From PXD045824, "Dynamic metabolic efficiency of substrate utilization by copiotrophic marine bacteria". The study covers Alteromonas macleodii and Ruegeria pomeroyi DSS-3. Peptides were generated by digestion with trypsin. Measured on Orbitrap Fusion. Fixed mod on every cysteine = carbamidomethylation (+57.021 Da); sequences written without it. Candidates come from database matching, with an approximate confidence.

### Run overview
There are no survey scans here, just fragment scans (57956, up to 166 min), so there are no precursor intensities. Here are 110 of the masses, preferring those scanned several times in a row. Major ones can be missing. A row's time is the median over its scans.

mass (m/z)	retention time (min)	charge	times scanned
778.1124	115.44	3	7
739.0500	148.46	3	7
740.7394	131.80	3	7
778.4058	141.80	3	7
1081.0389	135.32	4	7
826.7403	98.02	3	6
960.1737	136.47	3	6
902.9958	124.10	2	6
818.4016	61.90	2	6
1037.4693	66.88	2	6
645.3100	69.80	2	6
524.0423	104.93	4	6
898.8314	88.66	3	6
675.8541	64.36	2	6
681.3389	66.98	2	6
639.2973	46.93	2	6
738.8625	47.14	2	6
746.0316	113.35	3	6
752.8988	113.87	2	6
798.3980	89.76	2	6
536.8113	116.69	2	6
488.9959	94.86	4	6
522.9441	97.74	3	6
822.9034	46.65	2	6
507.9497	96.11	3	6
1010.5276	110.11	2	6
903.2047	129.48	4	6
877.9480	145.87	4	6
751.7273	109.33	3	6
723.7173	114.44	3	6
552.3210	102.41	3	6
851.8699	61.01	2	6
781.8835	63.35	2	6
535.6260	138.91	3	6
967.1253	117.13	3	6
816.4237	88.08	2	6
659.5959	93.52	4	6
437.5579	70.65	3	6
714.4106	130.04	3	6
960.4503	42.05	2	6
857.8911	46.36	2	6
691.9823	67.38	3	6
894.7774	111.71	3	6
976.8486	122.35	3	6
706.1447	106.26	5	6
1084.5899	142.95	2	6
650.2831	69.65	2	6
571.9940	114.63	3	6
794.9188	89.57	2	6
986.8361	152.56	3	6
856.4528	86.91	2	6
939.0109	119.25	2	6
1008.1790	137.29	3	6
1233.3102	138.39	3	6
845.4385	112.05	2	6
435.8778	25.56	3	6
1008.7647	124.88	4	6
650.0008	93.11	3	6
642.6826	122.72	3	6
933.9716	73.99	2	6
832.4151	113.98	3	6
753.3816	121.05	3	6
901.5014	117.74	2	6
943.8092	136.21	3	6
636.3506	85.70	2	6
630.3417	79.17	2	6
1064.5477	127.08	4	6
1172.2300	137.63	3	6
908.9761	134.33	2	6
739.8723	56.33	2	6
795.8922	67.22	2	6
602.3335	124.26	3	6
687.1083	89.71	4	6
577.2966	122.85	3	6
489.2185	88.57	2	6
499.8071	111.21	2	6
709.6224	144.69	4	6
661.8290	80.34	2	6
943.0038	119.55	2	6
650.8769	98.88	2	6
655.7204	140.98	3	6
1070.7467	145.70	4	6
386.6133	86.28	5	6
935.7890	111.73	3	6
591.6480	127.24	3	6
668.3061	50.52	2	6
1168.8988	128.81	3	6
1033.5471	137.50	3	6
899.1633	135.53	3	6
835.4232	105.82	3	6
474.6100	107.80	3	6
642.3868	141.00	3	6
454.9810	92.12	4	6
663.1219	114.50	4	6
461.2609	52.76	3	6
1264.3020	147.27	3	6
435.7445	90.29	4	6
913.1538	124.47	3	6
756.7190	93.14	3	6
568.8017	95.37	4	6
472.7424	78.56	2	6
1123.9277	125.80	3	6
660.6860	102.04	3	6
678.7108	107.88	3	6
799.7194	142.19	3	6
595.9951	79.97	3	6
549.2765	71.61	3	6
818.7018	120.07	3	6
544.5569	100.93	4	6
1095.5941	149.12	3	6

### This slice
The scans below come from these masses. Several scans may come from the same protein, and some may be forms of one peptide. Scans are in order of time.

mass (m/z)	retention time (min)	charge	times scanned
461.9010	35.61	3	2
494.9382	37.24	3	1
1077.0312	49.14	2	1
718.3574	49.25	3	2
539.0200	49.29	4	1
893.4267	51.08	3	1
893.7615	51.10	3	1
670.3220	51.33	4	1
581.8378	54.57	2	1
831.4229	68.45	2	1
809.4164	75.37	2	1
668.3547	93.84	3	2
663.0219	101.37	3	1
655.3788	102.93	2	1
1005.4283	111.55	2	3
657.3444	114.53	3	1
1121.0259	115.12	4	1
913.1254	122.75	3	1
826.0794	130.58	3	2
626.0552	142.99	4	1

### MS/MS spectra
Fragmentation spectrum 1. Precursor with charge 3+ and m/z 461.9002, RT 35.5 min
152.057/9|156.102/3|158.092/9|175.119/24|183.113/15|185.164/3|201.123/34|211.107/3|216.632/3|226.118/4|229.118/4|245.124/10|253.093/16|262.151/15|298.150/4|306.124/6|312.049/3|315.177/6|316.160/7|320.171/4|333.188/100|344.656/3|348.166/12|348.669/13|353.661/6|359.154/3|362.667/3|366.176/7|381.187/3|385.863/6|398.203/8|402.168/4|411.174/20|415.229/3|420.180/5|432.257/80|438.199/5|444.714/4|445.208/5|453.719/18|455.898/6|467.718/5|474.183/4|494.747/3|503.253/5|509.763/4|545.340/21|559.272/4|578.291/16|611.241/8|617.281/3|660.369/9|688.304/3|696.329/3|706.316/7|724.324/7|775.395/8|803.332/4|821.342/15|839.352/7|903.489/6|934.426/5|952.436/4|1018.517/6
Leading candidate: EVHDKDDLVASR
Estimated probability: 99%
Next best: none in contention
Source protein: Transcription elongation factor (SPO3133, Q5LNS0)
What each peak is: 175.119 [y1], 262.151 [y2], 333.188 [y3], 432.257 [y4], 216.632 [y4 2+], 545.340 [y5], 660.369 [y6], 775.395 [y7], 903.489 [y8], 1018.517 [y9], 509.763 [y9 2+], 578.291 [y10 2+], 385.863 [y10 3+], 229.118 [b2], 366.176 [b3], 724.324 [b6], 362.667 [b6 2+], 839.352 [b7], 420.180 [b7 2+], 952.436 [b8], 158.092 [y1-NH3], 245.124 [y2-NH3], 315.177 [y3-H2O], 316.160 [y3-NH3], 415.229 [y4-NH3], 211.107 [b2-H2O], 348.166 [b3-H2O], 706.316 [b6-H2O], 353.661 [b6-H2O 2+], 821.342 [b7-H2O], 411.174 [b7-H2O 2+], 934.426 [b8-H2O], 467.718 [b8-H2O 2+], 201.123 [a2], 696.329 [a6], 455.898 [precursor-H2O 3+], 253.093 [int HD], 359.154 [int DKD], 381.187 [int HDK], 474.183 [int DKDD]

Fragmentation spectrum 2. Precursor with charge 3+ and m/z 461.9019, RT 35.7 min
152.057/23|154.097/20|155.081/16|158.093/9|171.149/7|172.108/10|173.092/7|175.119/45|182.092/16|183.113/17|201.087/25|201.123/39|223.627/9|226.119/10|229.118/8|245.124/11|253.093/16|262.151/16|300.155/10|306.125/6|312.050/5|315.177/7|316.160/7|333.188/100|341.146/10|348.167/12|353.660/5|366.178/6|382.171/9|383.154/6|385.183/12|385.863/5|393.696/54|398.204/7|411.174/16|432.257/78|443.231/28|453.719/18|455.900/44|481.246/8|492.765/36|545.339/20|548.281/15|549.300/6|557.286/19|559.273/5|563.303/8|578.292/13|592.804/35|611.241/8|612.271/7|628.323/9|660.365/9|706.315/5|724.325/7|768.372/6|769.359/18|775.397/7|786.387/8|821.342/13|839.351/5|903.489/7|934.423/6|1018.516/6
The same precursor as scan 1 and at about the same time. Recurring here: scan 1's y4, y5, y6, y7, y8, y9, y10 2+ and y10 3+.
Leading candidate: EVHDKDDLVASR
Estimated probability: 99%
Next best: none in contention
Source protein: Transcription elongation factor (SPO3133, Q5LNS0)
What each peak is: 175.119 [y1], 262.151 [y2], 333.188 [y3], 432.257 [y4], 545.339 [y5], 660.365 [y6], 775.397 [y7], 903.489 [y8], 1018.516 [y9], 578.292 [y10 2+], 385.863 [y10 3+], 229.118 [b2], 366.178 [b3], 724.325 [b6], 839.351 [b7], 158.093 [y1-NH3], 245.124 [y2-NH3], 315.177 [y3-H2O], 316.160 [y3-NH3], 348.167 [b3-H2O], 706.315 [b6-H2O], 353.660 [b6-H2O 2+], 821.342 [b7-H2O], 411.174 [b7-H2O 2+], 934.423 [b8-H2O], 201.123 [a2], 455.900 [precursor-H2O 3+], 253.093 [int HD]

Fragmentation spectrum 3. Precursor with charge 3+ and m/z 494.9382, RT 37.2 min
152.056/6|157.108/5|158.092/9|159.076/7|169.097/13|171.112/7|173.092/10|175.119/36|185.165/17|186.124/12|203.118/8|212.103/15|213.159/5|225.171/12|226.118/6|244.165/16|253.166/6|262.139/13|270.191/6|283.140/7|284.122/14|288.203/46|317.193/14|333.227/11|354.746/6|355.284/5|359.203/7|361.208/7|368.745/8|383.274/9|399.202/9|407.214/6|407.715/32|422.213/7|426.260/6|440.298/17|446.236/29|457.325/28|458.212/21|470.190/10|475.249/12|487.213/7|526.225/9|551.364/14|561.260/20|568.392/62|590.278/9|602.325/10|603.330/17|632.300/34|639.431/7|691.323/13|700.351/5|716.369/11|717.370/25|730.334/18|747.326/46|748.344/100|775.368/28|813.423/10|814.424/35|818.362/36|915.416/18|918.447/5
Leading candidate: RILGKPADADEAAR
Estimated probability: 99%
Next best: none in contention
Source protein: dTTP/UTP pyrophosphatase (SPOA0078, Q5LLE9)
What each peak is: 175.119 [y1], 317.193 [y3], 446.236 [y4], 561.260 [y5], 632.300 [y6], 747.326 [y7], 818.362 [y8], 915.416 [y9], 458.212 [y9 2+], 270.191 [b2], 383.274 [b3], 440.298 [b4], 568.392 [b5], 333.227 [b6 2+], 368.745 [b7 2+], 426.260 [b8 2+], 157.108 [y1-H2O], 158.092 [y1-NH3], 253.166 [b2-NH3], 551.364 [b5-NH3], 355.284 [a3], 284.122 [int PAD], 470.190 [int PADAD]
Looks chimeric with: AGIGTDNVDK/2 at m/z 495.25, with 262.139 [y2], 361.208 [y3], 475.249 [y4], 590.278 [y5], 691.323 [y6], 748.344 [y7], 918.447 [y9]

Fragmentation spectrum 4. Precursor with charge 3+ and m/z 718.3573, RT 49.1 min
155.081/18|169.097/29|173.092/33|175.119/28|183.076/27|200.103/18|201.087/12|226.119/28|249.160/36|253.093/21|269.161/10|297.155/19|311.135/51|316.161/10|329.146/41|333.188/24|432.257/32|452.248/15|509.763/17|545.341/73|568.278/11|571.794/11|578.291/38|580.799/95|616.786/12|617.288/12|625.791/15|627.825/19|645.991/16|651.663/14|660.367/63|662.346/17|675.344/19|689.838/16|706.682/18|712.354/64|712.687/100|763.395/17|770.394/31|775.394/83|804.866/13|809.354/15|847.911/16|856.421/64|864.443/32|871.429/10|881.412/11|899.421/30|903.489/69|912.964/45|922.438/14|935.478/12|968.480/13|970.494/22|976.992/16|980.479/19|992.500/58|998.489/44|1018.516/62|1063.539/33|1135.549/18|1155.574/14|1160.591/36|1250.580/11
Against scan 2, the neutral mass is about 769.37 Da heavier. The peaks in common include scan 2's y3, y4, y5, y6, y7, y8, y9 and y10 2+. Moved by the same mass: scan 2's b2 to 998.489 (b9 here), b3 to 1135.549 (b10 here).
Leading candidate: EAQLGDREVHDKDDLVASR
Estimated probability: 99%
Next best: none in contention
Source protein: Transcription elongation factor (SPO3133, Q5LNS0)
What each peak is: 175.119 [y1], 333.188 [y3], 432.257 [y4], 545.341 [y5], 660.367 [y6], 775.394 [y7], 903.489 [y8], 452.248 [y8 2+], 1018.516 [y9], 509.763 [y9 2+], 1155.574 [y10], 578.291 [y10 2+], 627.825 [y11 2+], 856.421 [y15 2+], 912.964 [y16 2+], 976.992 [y17 2+], 651.663 [y17 3+], 675.344 [y18 3+], 201.087 [b2], 329.146 [b3], 899.421 [b8], 998.489 [b9], 1135.549 [b10], 568.278 [b10 2+], 1250.580 [b11], 625.791 [b11 2+], 689.838 [b12 2+], 804.866 [b14 2+], 316.161 [y3-NH3], 847.911 [y15-NH3 2+], 968.480 [y17-NH3 2+], 183.076 [b2-H2O], 311.135 [b3-H2O], 881.412 [b8-H2O], 980.479 [b9-H2O], 616.786 [b11-H2O 2+], 173.092 [a2], 871.429 [a8], 970.494 [a9], 712.354 [precursor-H2O 3+], 712.687 [precursor-NH3 3+], 200.103 [int AQ], 253.093 [int HD], 617.288 [b11-H2O 2+ iso1]
Looks chimeric with: LYPAGATTNSASGVK/2 at m/z 718.87, with 662.346 [y7], 763.395 [y8], 864.443 [y9], 935.478 [y10], 992.500 [y11], 1063.539 [y12], 1160.591 [y13]

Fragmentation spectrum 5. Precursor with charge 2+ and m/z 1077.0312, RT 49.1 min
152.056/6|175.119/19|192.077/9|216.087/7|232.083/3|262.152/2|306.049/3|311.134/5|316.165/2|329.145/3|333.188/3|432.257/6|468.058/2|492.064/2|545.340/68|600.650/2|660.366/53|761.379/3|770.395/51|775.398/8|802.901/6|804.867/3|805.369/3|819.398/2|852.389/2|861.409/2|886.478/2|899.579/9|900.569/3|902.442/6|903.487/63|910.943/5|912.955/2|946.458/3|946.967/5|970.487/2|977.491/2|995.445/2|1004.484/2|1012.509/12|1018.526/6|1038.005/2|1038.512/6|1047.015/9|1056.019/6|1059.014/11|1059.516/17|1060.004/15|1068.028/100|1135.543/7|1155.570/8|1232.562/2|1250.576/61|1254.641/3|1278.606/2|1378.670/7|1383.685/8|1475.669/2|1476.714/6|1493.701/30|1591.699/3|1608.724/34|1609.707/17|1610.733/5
The same neutral mass as scan 4, at another charge and at about the same time. The peaks in common include scan 4's y4, y5, y6, y7, y8, y9, y10 and y16 2+.
Leading candidate: EAQLGDREVHDKDDLVASR
Estimated probability: 99%
Next best: none in contention
Source protein: Transcription elongation factor (SPO3133, Q5LNS0)
What each peak is: 175.119 [y1], 262.152 [y2], 333.188 [y3], 432.257 [y4], 545.340 [y5], 660.366 [y6], 775.398 [y7], 903.487 [y8], 1018.526 [y9], 1155.570 [y10], 1254.641 [y11], 1383.685 [y12], 770.395 [y13 2+], 912.955 [y16 2+], 1012.509 [y18 2+], 329.145 [b3], 1135.543 [b10], 1250.576 [b11], 1378.670 [b12], 1493.701 [b13], 1608.724 [b14], 804.867 [b14 2+], 861.409 [b15 2+], 910.943 [b16 2+], 946.458 [b17 2+], 316.165 [y3-NH3], 819.398 [y14-NH3 2+], 311.134 [b3-H2O], 1232.562 [b11-H2O], 1475.669 [b13-H2O], 1591.699 [b14-NH3], 1068.028 [precursor-H2O 2+], 805.369 [b14 2+ iso1], 946.967 [b17 2+ iso1]

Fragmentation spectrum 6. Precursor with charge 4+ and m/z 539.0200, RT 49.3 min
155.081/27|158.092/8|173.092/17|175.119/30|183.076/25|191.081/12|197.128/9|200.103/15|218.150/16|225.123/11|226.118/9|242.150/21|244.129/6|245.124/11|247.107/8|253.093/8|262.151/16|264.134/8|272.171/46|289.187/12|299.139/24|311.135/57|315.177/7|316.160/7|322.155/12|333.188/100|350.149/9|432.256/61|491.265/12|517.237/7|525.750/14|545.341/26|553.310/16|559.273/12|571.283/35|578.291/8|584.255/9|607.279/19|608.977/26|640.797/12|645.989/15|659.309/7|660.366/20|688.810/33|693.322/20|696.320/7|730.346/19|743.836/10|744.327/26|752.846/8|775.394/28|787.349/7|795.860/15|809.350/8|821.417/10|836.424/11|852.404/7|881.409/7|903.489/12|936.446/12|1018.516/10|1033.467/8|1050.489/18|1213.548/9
Same neutral mass as scan 4, at another charge and at about the same time. Shared peaks include that scan's y3, y4, y5, y6, y7, y8, y9 and y10 2+.
Leading candidate: EAQLGDREVHDKDDLVASR
Estimated probability: 99%
Next best: none in contention
Source protein: Transcription elongation factor (SPO3133, Q5LNS0)
What each peak is: 175.119 [y1], 262.151 [y2], 333.188 [y3], 432.256 [y4], 545.341 [y5], 660.366 [y6], 775.394 [y7], 903.489 [y8], 1018.516 [y9], 578.291 [y10 2+], 571.283 [y15 3+], 608.977 [y16 3+], 158.092 [y1-NH3], 245.124 [y2-NH3], 315.177 [y3-H2O], 316.160 [y3-NH3], 183.076 [b2-H2O], 311.135 [b3-H2O], 881.409 [b8-H2O], 559.273 [b10-H2O 2+], 795.860 [b14-H2O 2+], 852.404 [b15-H2O 2+], 173.092 [a2], 200.103 [int AQ], 244.129 [int DK], 253.093 [int HD]
Looks chimeric with: IQYYNDKSDAMAAK/3 at m/z 539.92, with 218.150 [y2], 242.150 [b2], 289.187 [y3], 491.265 [y5], 693.322 [y7], 821.417 [y8], 936.446 [y9], 1050.489 [y10], 1213.548 [y11]

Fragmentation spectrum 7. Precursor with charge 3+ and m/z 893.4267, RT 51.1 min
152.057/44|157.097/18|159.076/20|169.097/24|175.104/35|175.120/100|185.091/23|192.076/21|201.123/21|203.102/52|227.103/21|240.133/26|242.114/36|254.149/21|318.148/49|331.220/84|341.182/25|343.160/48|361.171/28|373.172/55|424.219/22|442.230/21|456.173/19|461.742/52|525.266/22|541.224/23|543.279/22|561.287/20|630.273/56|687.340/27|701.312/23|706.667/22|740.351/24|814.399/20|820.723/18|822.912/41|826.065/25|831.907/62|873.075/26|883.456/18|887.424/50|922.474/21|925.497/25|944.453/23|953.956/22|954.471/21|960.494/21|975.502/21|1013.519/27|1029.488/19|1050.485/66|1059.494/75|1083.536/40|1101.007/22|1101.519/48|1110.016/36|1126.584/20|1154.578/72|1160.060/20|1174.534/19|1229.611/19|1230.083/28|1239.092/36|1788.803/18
Leading candidate: TTGTVTPDQDKPRDEDAYELDRR
Estimated probability: 90%
Next best: none in contention
Source protein: Magnesium transporter MgtE (mgtE, Q5LP93)
What each peak is: 175.120 [y1], 331.220 [y2], 922.474 [y7], 461.742 [y7 2+], 831.907 [y13 2+], 1059.494 [y17 2+], 1110.016 [y18 2+], 826.065 [y21 3+], 203.102 [b2], 361.171 [b4], 561.287 [b6], 1174.534 [b21 2+], 822.912 [y13-H2O 2+], 944.453 [y15-H2O 2+], 1050.485 [y17-H2O 2+], 1101.007 [y18-H2O 2+], 1101.519 [y18-NH3 2+], 1230.083 [y21-NH3 2+], 185.091 [b2-H2O], 242.114 [b3-H2O], 343.160 [b4-H2O], 442.230 [b5-H2O], 543.279 [b6-H2O], 175.104 [a2], 887.424 [precursor-H2O 3+], 159.076 [int TG], 201.123 [int TV], 341.182 [int DKP], 456.173 [int PDQD]

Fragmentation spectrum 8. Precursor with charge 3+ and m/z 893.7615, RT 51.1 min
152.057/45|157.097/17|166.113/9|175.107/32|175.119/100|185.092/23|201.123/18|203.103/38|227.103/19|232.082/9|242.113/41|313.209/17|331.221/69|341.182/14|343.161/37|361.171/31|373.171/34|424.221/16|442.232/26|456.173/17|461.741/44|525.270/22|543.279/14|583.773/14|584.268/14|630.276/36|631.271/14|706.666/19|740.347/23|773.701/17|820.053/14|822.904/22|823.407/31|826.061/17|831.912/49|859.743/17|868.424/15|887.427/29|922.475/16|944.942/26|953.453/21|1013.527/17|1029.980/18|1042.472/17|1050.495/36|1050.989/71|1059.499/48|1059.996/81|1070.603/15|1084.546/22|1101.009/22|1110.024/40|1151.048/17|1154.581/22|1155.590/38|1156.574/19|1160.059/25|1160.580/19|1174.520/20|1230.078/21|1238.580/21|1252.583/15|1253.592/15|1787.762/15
Leading candidate: TTGTVTPDQDKPRDEDAYELDRR isolated at M+1
Estimated probability: 90%
Next best: none in contention
Source protein: Magnesium transporter MgtE (mgtE, Q5LP93)
What each peak is: 175.119 [y1], 331.221 [y2], 166.113 [y2 2+], 922.475 [y7], 461.741 [y7 2+], 583.773 [y9 2+], 831.912 [y13 2+], 953.453 [y15 2+], 1059.499 [y17 2+], 1110.024 [y18 2+], 1238.580 [y21 2+], 826.061 [y21 3+], 859.743 [y22 3+], 203.103 [b2], 361.171 [b4], 1174.520 [b21 2+], 1252.583 [b22 2+], 313.209 [y2-H2O], 822.904 [y13-H2O 2+], 823.407 [y13-NH3 2+], 944.942 [y15-NH3 2+], 1050.495 [y17-H2O 2+], 1050.989 [y17-NH3 2+], 1101.009 [y18-H2O 2+], 1151.048 [y19-NH3 2+], 1230.078 [y21-NH3 2+], 185.092 [b2-H2O], 242.113 [b3-H2O], 343.161 [b4-H2O], 442.232 [b5-H2O], 543.279 [b6-H2O], 175.107 [a2], 887.427 [precursor-H2O 3+], 201.123 [int TV], 341.182 [int DKP], 456.173 [int PDQD], 584.268 [int PDQDK], 1059.996 [y17 2+ iso1]

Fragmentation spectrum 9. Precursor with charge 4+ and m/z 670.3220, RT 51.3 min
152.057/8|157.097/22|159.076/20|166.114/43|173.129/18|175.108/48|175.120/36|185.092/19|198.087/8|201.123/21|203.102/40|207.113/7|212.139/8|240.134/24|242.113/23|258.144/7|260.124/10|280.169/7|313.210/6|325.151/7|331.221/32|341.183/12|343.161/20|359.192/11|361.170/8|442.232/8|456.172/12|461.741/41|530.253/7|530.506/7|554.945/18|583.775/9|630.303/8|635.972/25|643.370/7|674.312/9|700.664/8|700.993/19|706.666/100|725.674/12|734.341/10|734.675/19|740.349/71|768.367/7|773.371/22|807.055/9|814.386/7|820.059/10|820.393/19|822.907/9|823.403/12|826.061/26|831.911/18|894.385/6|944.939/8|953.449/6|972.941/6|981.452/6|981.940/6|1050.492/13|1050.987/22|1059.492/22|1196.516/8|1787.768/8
The same neutral mass as scan 7, in a different charge state and at about the same time. Recurring here: that scan's b2, b4, y1, y2, y7 2+, y13 2+, y17 2+ and y21 3+.
Leading candidate: TTGTVTPDQDKPRDEDAYELDRR
Estimated probability: 99%
Next best: none in contention
Source protein: Magnesium transporter MgtE (mgtE, Q5LP93)
What each peak is: 175.120 [y1], 331.221 [y2], 166.114 [y2 2+], 280.169 [y4 2+], 461.741 [y7 2+], 583.775 [y9 2+], 831.911 [y13 2+], 554.945 [y13 3+], 953.449 [y15 2+], 635.972 [y15 3+], 674.312 [y16 3+], 1059.492 [y17 2+], 706.666 [y17 3+], 740.349 [y18 3+], 807.055 [y20 3+], 826.061 [y21 3+], 203.102 [b2], 260.124 [b3], 361.170 [b4], 773.371 [b8], 313.210 [y2-H2O], 822.907 [y13-H2O 2+], 823.403 [y13-NH3 2+], 944.939 [y15-NH3 2+], 1050.492 [y17-H2O 2+], 1050.987 [y17-NH3 2+], 185.092 [b2-H2O], 242.113 [b3-H2O], 343.161 [b4-H2O], 442.232 [b5-H2O], 175.108 [a2], 159.076 [int TG], 173.129 [int TV-CO], 201.123 [int TV], 240.134 [int GTV-H2O], 258.144 [int GTV], 341.183 [int DKP], 359.192 [int TGTV], 456.172 [int PDQD]

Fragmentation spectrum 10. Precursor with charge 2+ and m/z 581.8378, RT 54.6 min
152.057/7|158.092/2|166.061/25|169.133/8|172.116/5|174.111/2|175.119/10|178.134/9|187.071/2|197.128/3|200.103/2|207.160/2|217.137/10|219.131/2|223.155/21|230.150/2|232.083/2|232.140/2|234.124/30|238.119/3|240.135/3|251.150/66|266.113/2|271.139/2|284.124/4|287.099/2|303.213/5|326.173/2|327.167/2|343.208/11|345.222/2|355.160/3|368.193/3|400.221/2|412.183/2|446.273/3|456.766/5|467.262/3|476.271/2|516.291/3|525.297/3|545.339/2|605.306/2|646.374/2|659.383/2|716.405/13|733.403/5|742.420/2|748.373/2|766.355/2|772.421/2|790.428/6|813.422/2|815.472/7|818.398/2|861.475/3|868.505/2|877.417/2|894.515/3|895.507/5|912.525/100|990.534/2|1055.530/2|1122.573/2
Leading candidate: LHPVGNVTLGR
Estimated probability: 99%
Next best: none in contention
Source protein: Magnesium transporter MgtE (mgtE, Q5LP93)
What each peak is: 175.119 [y1], 232.140 [y2], 345.222 [y3], 446.273 [y4], 545.339 [y5], 659.383 [y6], 716.405 [y7], 815.472 [y8], 912.525 [y9], 456.766 [y9 2+], 525.297 [y10 2+], 251.150 [b2], 158.092 [y1-NH3], 894.515 [y9-H2O], 895.507 [y9-NH3], 516.291 [y10-H2O 2+], 223.155 [a2], 169.133 [int PV-CO], 197.128 [int PV], 271.139 [int VGN], 368.193 [int PVGN], 467.262 [int PVGNV]

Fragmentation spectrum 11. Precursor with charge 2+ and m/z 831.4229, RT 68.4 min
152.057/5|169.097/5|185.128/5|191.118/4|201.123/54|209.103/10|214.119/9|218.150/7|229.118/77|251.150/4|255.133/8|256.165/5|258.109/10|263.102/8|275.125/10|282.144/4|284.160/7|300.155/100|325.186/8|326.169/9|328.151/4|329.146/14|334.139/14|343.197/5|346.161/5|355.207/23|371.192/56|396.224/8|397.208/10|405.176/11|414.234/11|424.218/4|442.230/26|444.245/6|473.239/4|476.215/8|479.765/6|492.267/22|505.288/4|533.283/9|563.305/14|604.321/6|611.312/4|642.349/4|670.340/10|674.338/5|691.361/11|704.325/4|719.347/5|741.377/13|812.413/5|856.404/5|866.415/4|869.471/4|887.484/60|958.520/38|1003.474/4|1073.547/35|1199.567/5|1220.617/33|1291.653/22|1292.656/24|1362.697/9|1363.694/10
Leading candidate: DLAAAFDAPVQAHHAK
Estimated probability: 99%
Next best: none in contention
Source protein: Transcription elongation factor (SPO3133, Q5LNS0)
What each peak is: 218.150 [y2], 355.207 [y3], 492.267 [y4], 563.305 [y5], 691.361 [y6], 887.484 [y8], 444.245 [y8 2+], 958.520 [y9], 479.765 [y9 2+], 1073.547 [y10], 1220.617 [y11], 1291.653 [y12], 1362.697 [y13], 229.118 [b2], 300.155 [b3], 371.192 [b4], 442.230 [b5], 704.325 [b7], 674.338 [y6-NH3], 282.144 [b3-H2O], 424.218 [b5-H2O], 201.123 [a2], 343.197 [a4], 414.234 [a5], 169.097 [int AP], 185.128 [int LA], 209.103 [int AH], 214.119 [int AAA], 256.165 [int LAA], 263.102 [int FD], 275.125 [int HH], 325.186 [int PVQ], 334.139 [int AFD], 346.161 [int AHH], 396.224 [int APVQ], 405.176 [int AAFD], 533.283 [int PVQAH], 670.340 [int PVQAHH], 1292.656 [y12 iso1], 1363.694 [y13 iso1]

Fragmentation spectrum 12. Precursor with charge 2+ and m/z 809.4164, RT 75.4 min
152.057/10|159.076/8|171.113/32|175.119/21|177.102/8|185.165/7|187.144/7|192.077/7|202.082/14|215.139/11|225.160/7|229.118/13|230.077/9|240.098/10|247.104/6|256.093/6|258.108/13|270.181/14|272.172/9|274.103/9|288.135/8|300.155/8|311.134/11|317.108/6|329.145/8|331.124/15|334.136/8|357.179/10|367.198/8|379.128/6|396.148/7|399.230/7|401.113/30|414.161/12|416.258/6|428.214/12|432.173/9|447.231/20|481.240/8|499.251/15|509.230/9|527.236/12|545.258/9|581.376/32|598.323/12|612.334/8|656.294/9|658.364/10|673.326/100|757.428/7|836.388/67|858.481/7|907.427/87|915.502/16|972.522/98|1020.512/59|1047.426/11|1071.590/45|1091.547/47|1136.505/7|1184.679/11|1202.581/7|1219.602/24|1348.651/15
Leading candidate: VAVEQALAYPEGSAGR
Estimated probability: 99%
Next best: none in contention
Source protein: Magnesium transporter MgtE (mgtE, Q5LP93)
What each peak is: 175.119 [y1], 447.231 [y5], 673.326 [y7], 836.388 [y8], 907.427 [y9], 1020.512 [y10], 1091.547 [y11], 1219.602 [y12], 1348.651 [y13], 171.113 [b2], 270.181 [b3], 598.323 [b6], 656.294 [y7-NH3], 1202.581 [y12-NH3], 229.118 [int VE], 240.098 [int EQ-H2O], 256.093 [int EGS-H2O], 258.108 [int EQ], 274.103 [int EGS], 300.155 [int AVE], 311.134 [int EQA-H2O], 329.145 [int EQA], 357.179 [int VEQ], 428.214 [int AVEQ]
Looks chimeric with: SAGDTLVGGTVNGAGALR/2 at m/z 808.42, with 159.076 [b2], 331.124 [b4], 416.258 [y4], 432.173 [b5], 545.258 [b6], 658.364 [y7], 757.428 [y8], 858.481 [y9], 915.502 [y10], 972.522 [y11], 1071.590 [y12], 1184.679 [y13]

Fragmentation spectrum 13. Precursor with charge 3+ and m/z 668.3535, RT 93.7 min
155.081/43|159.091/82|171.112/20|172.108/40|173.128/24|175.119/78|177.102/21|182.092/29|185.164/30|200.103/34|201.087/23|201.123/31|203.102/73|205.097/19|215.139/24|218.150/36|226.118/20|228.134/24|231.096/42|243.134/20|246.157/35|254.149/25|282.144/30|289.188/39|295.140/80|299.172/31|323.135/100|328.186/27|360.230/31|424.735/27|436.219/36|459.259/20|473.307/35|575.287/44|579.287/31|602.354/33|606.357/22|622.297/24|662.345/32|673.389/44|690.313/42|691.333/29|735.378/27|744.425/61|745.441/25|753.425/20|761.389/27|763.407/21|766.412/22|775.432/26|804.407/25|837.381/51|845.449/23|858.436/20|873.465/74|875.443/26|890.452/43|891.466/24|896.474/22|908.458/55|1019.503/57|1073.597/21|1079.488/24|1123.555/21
Leading candidate: QAVQDKLM(ox)SLEAAELAAAK
Estimated probability: 99%
Next best: none in contention
Source protein: Transcription elongation factor (SPO3133, Q5LNS0)
What each peak is: 218.150 [y2], 289.188 [y3], 360.230 [y4], 473.307 [y5], 602.354 [y6], 673.389 [y7], 744.425 [y8], 873.465 [y9], 1073.597 [y11], 200.103 [b2], 299.172 [b3], 201.123 [y2-NH3], 182.092 [b2-H2O], 282.144 [b3-NH3], 766.412 [b7-NH3], 172.108 [a2], 662.345 [precursor-H2O 3+]

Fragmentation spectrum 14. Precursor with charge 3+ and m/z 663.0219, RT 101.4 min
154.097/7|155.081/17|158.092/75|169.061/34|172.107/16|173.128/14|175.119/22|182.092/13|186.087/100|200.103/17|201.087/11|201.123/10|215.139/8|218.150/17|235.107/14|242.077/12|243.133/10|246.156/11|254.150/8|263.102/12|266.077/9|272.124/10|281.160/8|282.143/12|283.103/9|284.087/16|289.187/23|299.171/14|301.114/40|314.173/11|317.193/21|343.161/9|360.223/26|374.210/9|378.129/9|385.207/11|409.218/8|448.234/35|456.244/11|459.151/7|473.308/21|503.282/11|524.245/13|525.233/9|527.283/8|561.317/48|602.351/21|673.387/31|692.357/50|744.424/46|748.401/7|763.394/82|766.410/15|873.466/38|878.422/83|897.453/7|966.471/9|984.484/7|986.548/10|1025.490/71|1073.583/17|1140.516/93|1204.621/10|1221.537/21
Compared with scan 13, this peptide measures about 15.99 Da lighter. Shared peaks include scan 13's y3, y4, y5, y6, y7, y8, y9 and y11.
Leading candidate: QAVQDKLMSLEAAELAAAK
Estimated probability: 99%
Next best: none in contention
Source protein: Transcription elongation factor (SPO3133, Q5LNS0)
What each peak is: 218.150 [y2], 289.187 [y3], 360.223 [y4], 473.308 [y5], 602.351 [y6], 673.387 [y7], 744.424 [y8], 873.466 [y9], 986.548 [y10], 1073.583 [y11], 1204.621 [y12], 200.103 [b2], 299.171 [b3], 201.123 [y2-NH3], 182.092 [b2-H2O], 281.160 [b3-H2O], 282.143 [b3-NH3], 409.218 [b4-H2O], 524.245 [b5-H2O], 525.233 [b5-NH3], 766.410 [b7-NH3], 897.453 [b8-NH3], 984.484 [b9-NH3], 172.107 [a2], 272.124 [int EAA], 314.173 [int LEA], 343.161 [int VQD], 385.207 [int LEAA]
Looks chimeric with: NADFDAMLMAAR/2 at m/z 663.30, with 175.119 [y1], 186.087 [b2], 246.156 [y2], 301.114 [b3], 317.193 [y3], 448.234 [y4], 561.317 [y5], 692.357 [y6], 763.394 [y7], 878.422 [y8], 1025.490 [y9], 1140.516 [y10]

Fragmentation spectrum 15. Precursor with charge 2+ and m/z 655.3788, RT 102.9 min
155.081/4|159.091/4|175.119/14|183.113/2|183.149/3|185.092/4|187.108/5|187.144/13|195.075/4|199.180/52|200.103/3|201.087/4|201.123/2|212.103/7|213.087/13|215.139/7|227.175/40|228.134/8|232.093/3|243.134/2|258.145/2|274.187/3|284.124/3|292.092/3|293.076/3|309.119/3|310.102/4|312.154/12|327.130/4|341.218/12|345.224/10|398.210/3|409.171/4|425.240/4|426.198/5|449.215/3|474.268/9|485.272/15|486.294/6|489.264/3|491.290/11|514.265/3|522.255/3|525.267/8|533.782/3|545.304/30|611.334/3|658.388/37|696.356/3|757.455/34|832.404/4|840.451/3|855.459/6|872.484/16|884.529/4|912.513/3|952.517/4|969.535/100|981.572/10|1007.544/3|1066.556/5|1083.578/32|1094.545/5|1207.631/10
Leading candidate: LLNPDVLAEAVR
Estimated probability: 99%
Next best: none in contention
Source protein: Magnesium transporter MgtE (mgtE, Q5LP93)
What each peak is: 175.119 [y1], 274.187 [y2], 345.224 [y3], 474.268 [y4], 545.304 [y5], 658.388 [y6], 757.455 [y7], 872.484 [y8], 969.535 [y9], 485.272 [y9 2+], 1083.578 [y10], 227.175 [b2], 341.218 [b3], 855.459 [y8-NH3], 952.517 [y9-NH3], 1066.556 [y10-NH3], 533.782 [y10-NH3 2+], 199.180 [a2], 185.092 [int PD-CO], 201.087 [int AE], 212.103 [int NP], 213.087 [int PD], 228.134 [int LN], 312.154 [int PDV], 327.130 [int NPD], 425.240 [int PDVL], 426.198 [int NPDV]

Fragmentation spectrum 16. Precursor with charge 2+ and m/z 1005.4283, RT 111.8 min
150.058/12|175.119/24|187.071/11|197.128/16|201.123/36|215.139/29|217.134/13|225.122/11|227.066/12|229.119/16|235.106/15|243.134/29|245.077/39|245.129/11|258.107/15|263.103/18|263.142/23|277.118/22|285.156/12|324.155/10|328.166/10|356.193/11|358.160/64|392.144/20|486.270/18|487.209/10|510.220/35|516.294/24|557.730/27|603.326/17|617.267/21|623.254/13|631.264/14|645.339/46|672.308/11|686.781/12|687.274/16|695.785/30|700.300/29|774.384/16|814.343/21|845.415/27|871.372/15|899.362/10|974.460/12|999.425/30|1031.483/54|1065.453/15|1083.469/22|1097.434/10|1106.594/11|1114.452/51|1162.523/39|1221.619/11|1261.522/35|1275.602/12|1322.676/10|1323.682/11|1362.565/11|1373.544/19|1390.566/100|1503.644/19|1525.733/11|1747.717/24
Leading candidate: AGESFAHNGQDFEIEDIM
Estimated probability: 99%
Next best: none in contention
Source protein: Transcription elongation factor (SPO3133, Q5LNS0)
What each peak is: 150.058 [y1], 263.142 [y2], 258.107 [b3], 700.300 [b7], 814.343 [b8], 871.372 [b9], 999.425 [b10], 1114.452 [b11], 557.730 [b11 2+], 1261.522 [b12], 631.264 [b12 2+], 1390.566 [b13], 695.785 [b13 2+], 1503.644 [b14], 1747.717 [b16], 245.129 [y2-H2O], 1097.434 [b11-NH3], 1373.544 [b13-NH3], 686.781 [b13-H2O 2+], 687.274 [b13-NH3 2+], 672.308 [a7], 1362.565 [a13], 358.160 [int IED], 392.144 [int DFE]
Looks chimeric with: VLQCHPSCTPPEADFLMGEAEPMLER/3 at m/z 1005.45, with 175.119 [y1], 645.339 [y5], 774.384 [y6], 845.415 [y7], 974.460 [y8], 1031.483 [y9], 1083.469 [b9], 1162.523 [y10], 1275.602 [y11]

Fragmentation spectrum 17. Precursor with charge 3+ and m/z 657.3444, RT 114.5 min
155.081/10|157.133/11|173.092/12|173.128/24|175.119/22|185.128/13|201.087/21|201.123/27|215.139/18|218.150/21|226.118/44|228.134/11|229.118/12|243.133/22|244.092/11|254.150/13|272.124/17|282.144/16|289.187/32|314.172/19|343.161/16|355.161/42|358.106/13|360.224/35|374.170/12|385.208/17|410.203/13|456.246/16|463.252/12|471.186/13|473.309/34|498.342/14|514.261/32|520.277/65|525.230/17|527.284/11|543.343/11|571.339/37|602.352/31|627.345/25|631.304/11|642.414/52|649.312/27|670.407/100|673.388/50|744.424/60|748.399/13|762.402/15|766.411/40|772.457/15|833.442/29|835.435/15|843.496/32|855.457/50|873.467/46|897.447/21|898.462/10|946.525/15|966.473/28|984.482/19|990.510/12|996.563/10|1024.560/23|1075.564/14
Compared with scan 14, the neutral mass is about 17.03 Da lighter. Shared peaks include that scan's y2, y3, y4, y5, y6, y7, y8 and y9. Shifted by that mass: scan 14's b3 to 282.144.
Leading candidate: (pyro)-QAVQDKLMSLEAAELAAAK
Estimated probability: 99%
Next best: none in contention
Source protein: Transcription elongation factor (SPO3133, Q5LNS0)
What each peak is: 218.150 [y2], 289.187 [y3], 360.224 [y4], 473.309 [y5], 602.352 [y6], 673.388 [y7], 744.424 [y8], 873.467 [y9], 282.144 [b3], 410.203 [b4], 525.230 [b5], 766.411 [b7], 897.447 [b8], 984.482 [b9], 201.123 [y2-NH3], 855.457 [y9-H2O], 748.399 [b7-H2O], 966.473 [b9-H2O], 155.081 [a2], 254.150 [a3], 272.124 [int EAA], 314.172 [int LEA], 343.161 [int VQD], 385.208 [int LEAA]

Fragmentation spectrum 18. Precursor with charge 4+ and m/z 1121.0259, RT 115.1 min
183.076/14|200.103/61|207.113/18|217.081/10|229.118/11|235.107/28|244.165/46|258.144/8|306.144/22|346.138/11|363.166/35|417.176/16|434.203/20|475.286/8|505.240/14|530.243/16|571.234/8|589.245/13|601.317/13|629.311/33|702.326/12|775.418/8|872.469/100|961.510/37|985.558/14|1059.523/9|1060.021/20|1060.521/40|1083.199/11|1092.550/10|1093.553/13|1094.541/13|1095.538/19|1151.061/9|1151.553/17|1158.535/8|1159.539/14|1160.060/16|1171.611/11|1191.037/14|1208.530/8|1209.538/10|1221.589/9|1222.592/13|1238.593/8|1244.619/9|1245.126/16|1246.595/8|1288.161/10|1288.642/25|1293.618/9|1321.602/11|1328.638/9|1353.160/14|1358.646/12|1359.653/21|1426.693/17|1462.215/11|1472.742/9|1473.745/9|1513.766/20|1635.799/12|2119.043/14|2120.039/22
Leading candidate: unassigned

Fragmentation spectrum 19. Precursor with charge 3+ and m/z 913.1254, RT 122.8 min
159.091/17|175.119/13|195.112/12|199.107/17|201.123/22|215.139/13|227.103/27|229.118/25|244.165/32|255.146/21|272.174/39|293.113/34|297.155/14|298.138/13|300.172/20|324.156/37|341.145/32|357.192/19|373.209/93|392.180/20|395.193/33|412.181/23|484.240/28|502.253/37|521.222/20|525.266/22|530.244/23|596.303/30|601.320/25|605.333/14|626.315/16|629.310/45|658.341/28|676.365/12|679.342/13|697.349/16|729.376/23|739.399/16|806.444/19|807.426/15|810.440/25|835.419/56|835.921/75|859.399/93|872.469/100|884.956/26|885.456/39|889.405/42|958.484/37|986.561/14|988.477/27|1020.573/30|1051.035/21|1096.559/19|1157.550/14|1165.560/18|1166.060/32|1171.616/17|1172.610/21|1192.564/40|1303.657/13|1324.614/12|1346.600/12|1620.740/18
Leading candidate: ITPDQALAPLPPEAMGFVCAGVEPEK
Estimated probability: 99%
Next best: none in contention
Source protein: Transcriptional regulator, AraC family (SPO1002, Q5LUQ1)
What each peak is: 373.209 [y3], 502.253 [y4], 601.320 [y5], 658.341 [y6], 729.376 [y7], 889.405 [y8], 988.477 [y9], 1192.564 [y11], 1620.740 [y15], 859.399 [y16 2+], 215.139 [b2], 626.315 [b6], 739.399 [b7], 810.440 [b8], 1020.573 [b10], 484.240 [y4-H2O], 298.138 [int PEA], 324.156 [int PPE], 341.145 [int PDQ], 395.193 [int PPEA], 412.181 [int PDQA], 525.266 [int PDQAL], 596.303 [int PDQALA], 605.333 [int PLPPEA]

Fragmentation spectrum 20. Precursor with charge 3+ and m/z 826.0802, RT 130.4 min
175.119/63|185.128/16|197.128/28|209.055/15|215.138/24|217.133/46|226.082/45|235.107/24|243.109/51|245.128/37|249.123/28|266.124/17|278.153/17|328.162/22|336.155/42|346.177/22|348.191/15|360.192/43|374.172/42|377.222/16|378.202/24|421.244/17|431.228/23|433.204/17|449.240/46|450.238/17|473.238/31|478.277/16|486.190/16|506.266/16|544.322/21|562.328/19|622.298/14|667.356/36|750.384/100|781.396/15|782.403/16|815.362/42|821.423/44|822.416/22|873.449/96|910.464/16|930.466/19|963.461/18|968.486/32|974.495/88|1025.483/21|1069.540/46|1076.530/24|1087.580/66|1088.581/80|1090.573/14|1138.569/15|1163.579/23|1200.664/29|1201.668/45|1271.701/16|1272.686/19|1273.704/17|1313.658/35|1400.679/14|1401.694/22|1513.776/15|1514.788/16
Leading candidate: NQNEIAGHVLSPFTFAPFEVMK
Estimated probability: 99%
Next best: none in contention
Source protein: Fatty acid desaturase (SPO2327, Q5LR05)
What each peak is: 278.153 [y2], 377.222 [y3], 506.266 [y4], 750.384 [y6], 821.423 [y7], 968.486 [y8], 1069.540 [y9], 1313.658 [y11], 1400.679 [y12], 1513.776 [y13], 243.109 [b2], 486.190 [b4], 963.461 [b9], 1163.579 [b11], 360.192 [y3-NH3], 930.466 [y17-H2O 2+], 226.082 [b2-NH3], 622.298 [b12-NH3 2+], 266.124 [int AGH], 346.177 [int PFT], 374.172 [int PFE], 473.238 [int PFEV], 1401.694 [y12 iso1], 1514.788 [y13 iso1]

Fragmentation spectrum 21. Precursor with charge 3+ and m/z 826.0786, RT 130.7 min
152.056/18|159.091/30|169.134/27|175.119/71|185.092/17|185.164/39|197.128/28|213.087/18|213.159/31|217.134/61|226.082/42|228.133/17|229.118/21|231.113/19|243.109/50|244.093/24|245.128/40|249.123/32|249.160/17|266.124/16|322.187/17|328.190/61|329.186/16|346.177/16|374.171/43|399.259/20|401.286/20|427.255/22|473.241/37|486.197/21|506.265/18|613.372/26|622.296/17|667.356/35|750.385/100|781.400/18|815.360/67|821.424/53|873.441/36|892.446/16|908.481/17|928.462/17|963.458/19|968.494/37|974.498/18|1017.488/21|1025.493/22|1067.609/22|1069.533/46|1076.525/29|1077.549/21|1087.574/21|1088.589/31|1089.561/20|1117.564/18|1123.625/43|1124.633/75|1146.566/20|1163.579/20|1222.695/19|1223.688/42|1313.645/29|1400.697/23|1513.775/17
The same precursor as scan 20 and at about the same time. Recurring here: that scan's y4, y6, y7, y8, y9, y11, y12 and y13.
Leading candidate: NQNEIAGHVLSPFTFAPFEVMK
Estimated probability: 90%
Next best: none in contention
Source protein: Fatty acid desaturase (SPO2327, Q5LR05)
What each peak is: 506.265 [y4], 750.385 [y6], 821.424 [y7], 968.494 [y8], 1069.533 [y9], 1313.645 [y11], 1400.697 [y12], 1513.775 [y13], 1117.564 [y20 2+], 243.109 [b2], 486.197 [b4], 963.458 [b9], 1163.579 [b11], 226.082 [b2-NH3], 1146.566 [b11-NH3], 622.296 [b12-NH3 2+], 266.124 [int AGH], 346.177 [int PFT], 374.171 [int PFE], 473.241 [int PFEV]

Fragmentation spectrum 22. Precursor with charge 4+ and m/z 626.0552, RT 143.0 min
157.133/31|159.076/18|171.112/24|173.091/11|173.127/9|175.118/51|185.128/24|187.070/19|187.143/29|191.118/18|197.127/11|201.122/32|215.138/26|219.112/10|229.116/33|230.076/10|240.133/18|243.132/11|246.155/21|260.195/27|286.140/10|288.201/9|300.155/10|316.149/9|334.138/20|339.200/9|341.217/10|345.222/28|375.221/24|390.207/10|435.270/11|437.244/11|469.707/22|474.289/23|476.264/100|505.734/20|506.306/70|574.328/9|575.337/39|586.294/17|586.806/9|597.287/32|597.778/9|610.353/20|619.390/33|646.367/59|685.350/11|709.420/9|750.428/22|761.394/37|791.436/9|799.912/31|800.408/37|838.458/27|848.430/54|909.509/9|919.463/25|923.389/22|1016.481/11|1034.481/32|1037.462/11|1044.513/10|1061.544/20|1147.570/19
Leading candidate: no peptide assigned
Seems to contain ions of: IEKPAAVEAFDAILDASDGIMVAR/4 at m/z 626.33, with 175.118 [y1], 243.132 [b2], 246.155 [y2], 345.222 [y3], 476.264 [y4], 610.353 [b6], 646.367 [y6], 709.420 [b7], 761.394 [y7], 848.430 [y8], 909.509 [b9], 919.463 [y9]

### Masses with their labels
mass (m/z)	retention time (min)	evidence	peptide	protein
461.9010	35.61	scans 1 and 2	EVHDKDDLVASR	Transcription elongation factor (Q5LNS0)
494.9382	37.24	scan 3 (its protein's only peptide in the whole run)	RILGKPADADEAAR	SPOA0078 (rests on one peptide)
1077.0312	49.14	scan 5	EAQLGDREVHDKDDLVASR	Transcription elongation factor (Q5LNS0)
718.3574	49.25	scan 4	EAQLGDREVHDKDDLVASR	Transcription elongation factor (Q5LNS0)
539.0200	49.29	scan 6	EAQLGDREVHDKDDLVASR	Transcription elongation factor (Q5LNS0)
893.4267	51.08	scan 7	TTGTVTPDQDKPRDEDAYELDRR	mgtE
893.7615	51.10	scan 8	TTGTVTPDQDKPRDEDAYELDRR isolated at M+1	mgtE
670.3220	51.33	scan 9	TTGTVTPDQDKPRDEDAYELDRR	mgtE
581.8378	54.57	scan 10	LHPVGNVTLGR	mgtE
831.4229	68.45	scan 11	DLAAAFDAPVQAHHAK	Transcription elongation factor (Q5LNS0)
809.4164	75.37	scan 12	VAVEQALAYPEGSAGR	mgtE
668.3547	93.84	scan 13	QAVQDKLM(ox)SLEAAELAAAK	Transcription elongation factor (Q5LNS0)
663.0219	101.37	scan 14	QAVQDKLMSLEAAELAAAK	Transcription elongation factor (Q5LNS0)
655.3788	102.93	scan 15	LLNPDVLAEAVR	mgtE
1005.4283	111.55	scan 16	AGESFAHNGQDFEIEDIM	Transcription elongation factor (Q5LNS0)
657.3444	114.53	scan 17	(pyro)-QAVQDKLMSLEAAELAAAK	Transcription elongation factor (Q5LNS0)
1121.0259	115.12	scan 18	unknown	-
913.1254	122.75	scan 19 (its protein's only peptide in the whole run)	ITPDQALAPLPPEAMGFVCAGVEPEK	Transcriptional regulator, AraC family (Q5LUQ1) (rests on one peptide)
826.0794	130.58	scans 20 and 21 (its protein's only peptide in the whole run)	NQNEIAGHVLSPFTFAPFEVMK	Fatty acid desaturase (Q5LR05) (rests on one peptide)
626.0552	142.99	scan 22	unknown	-

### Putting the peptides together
- Scans 1, 2, 4, 5, 6, 11, 13, 14, 16 and 17: 5 peptides of Transcription elongation factor (SPO3133, Q5LNS0). These scans cover residues 9-27, 36-54, 58-73 and 135-152 of its 152 residues.
- Scans 7, 8, 9, 10, 12 and 15: 4 peptides of Magnesium transporter MgtE (mgtE, Q5LP93). These scans cover residues 2-24, 95-106, 138-153 and 195-205 of its 463 residues.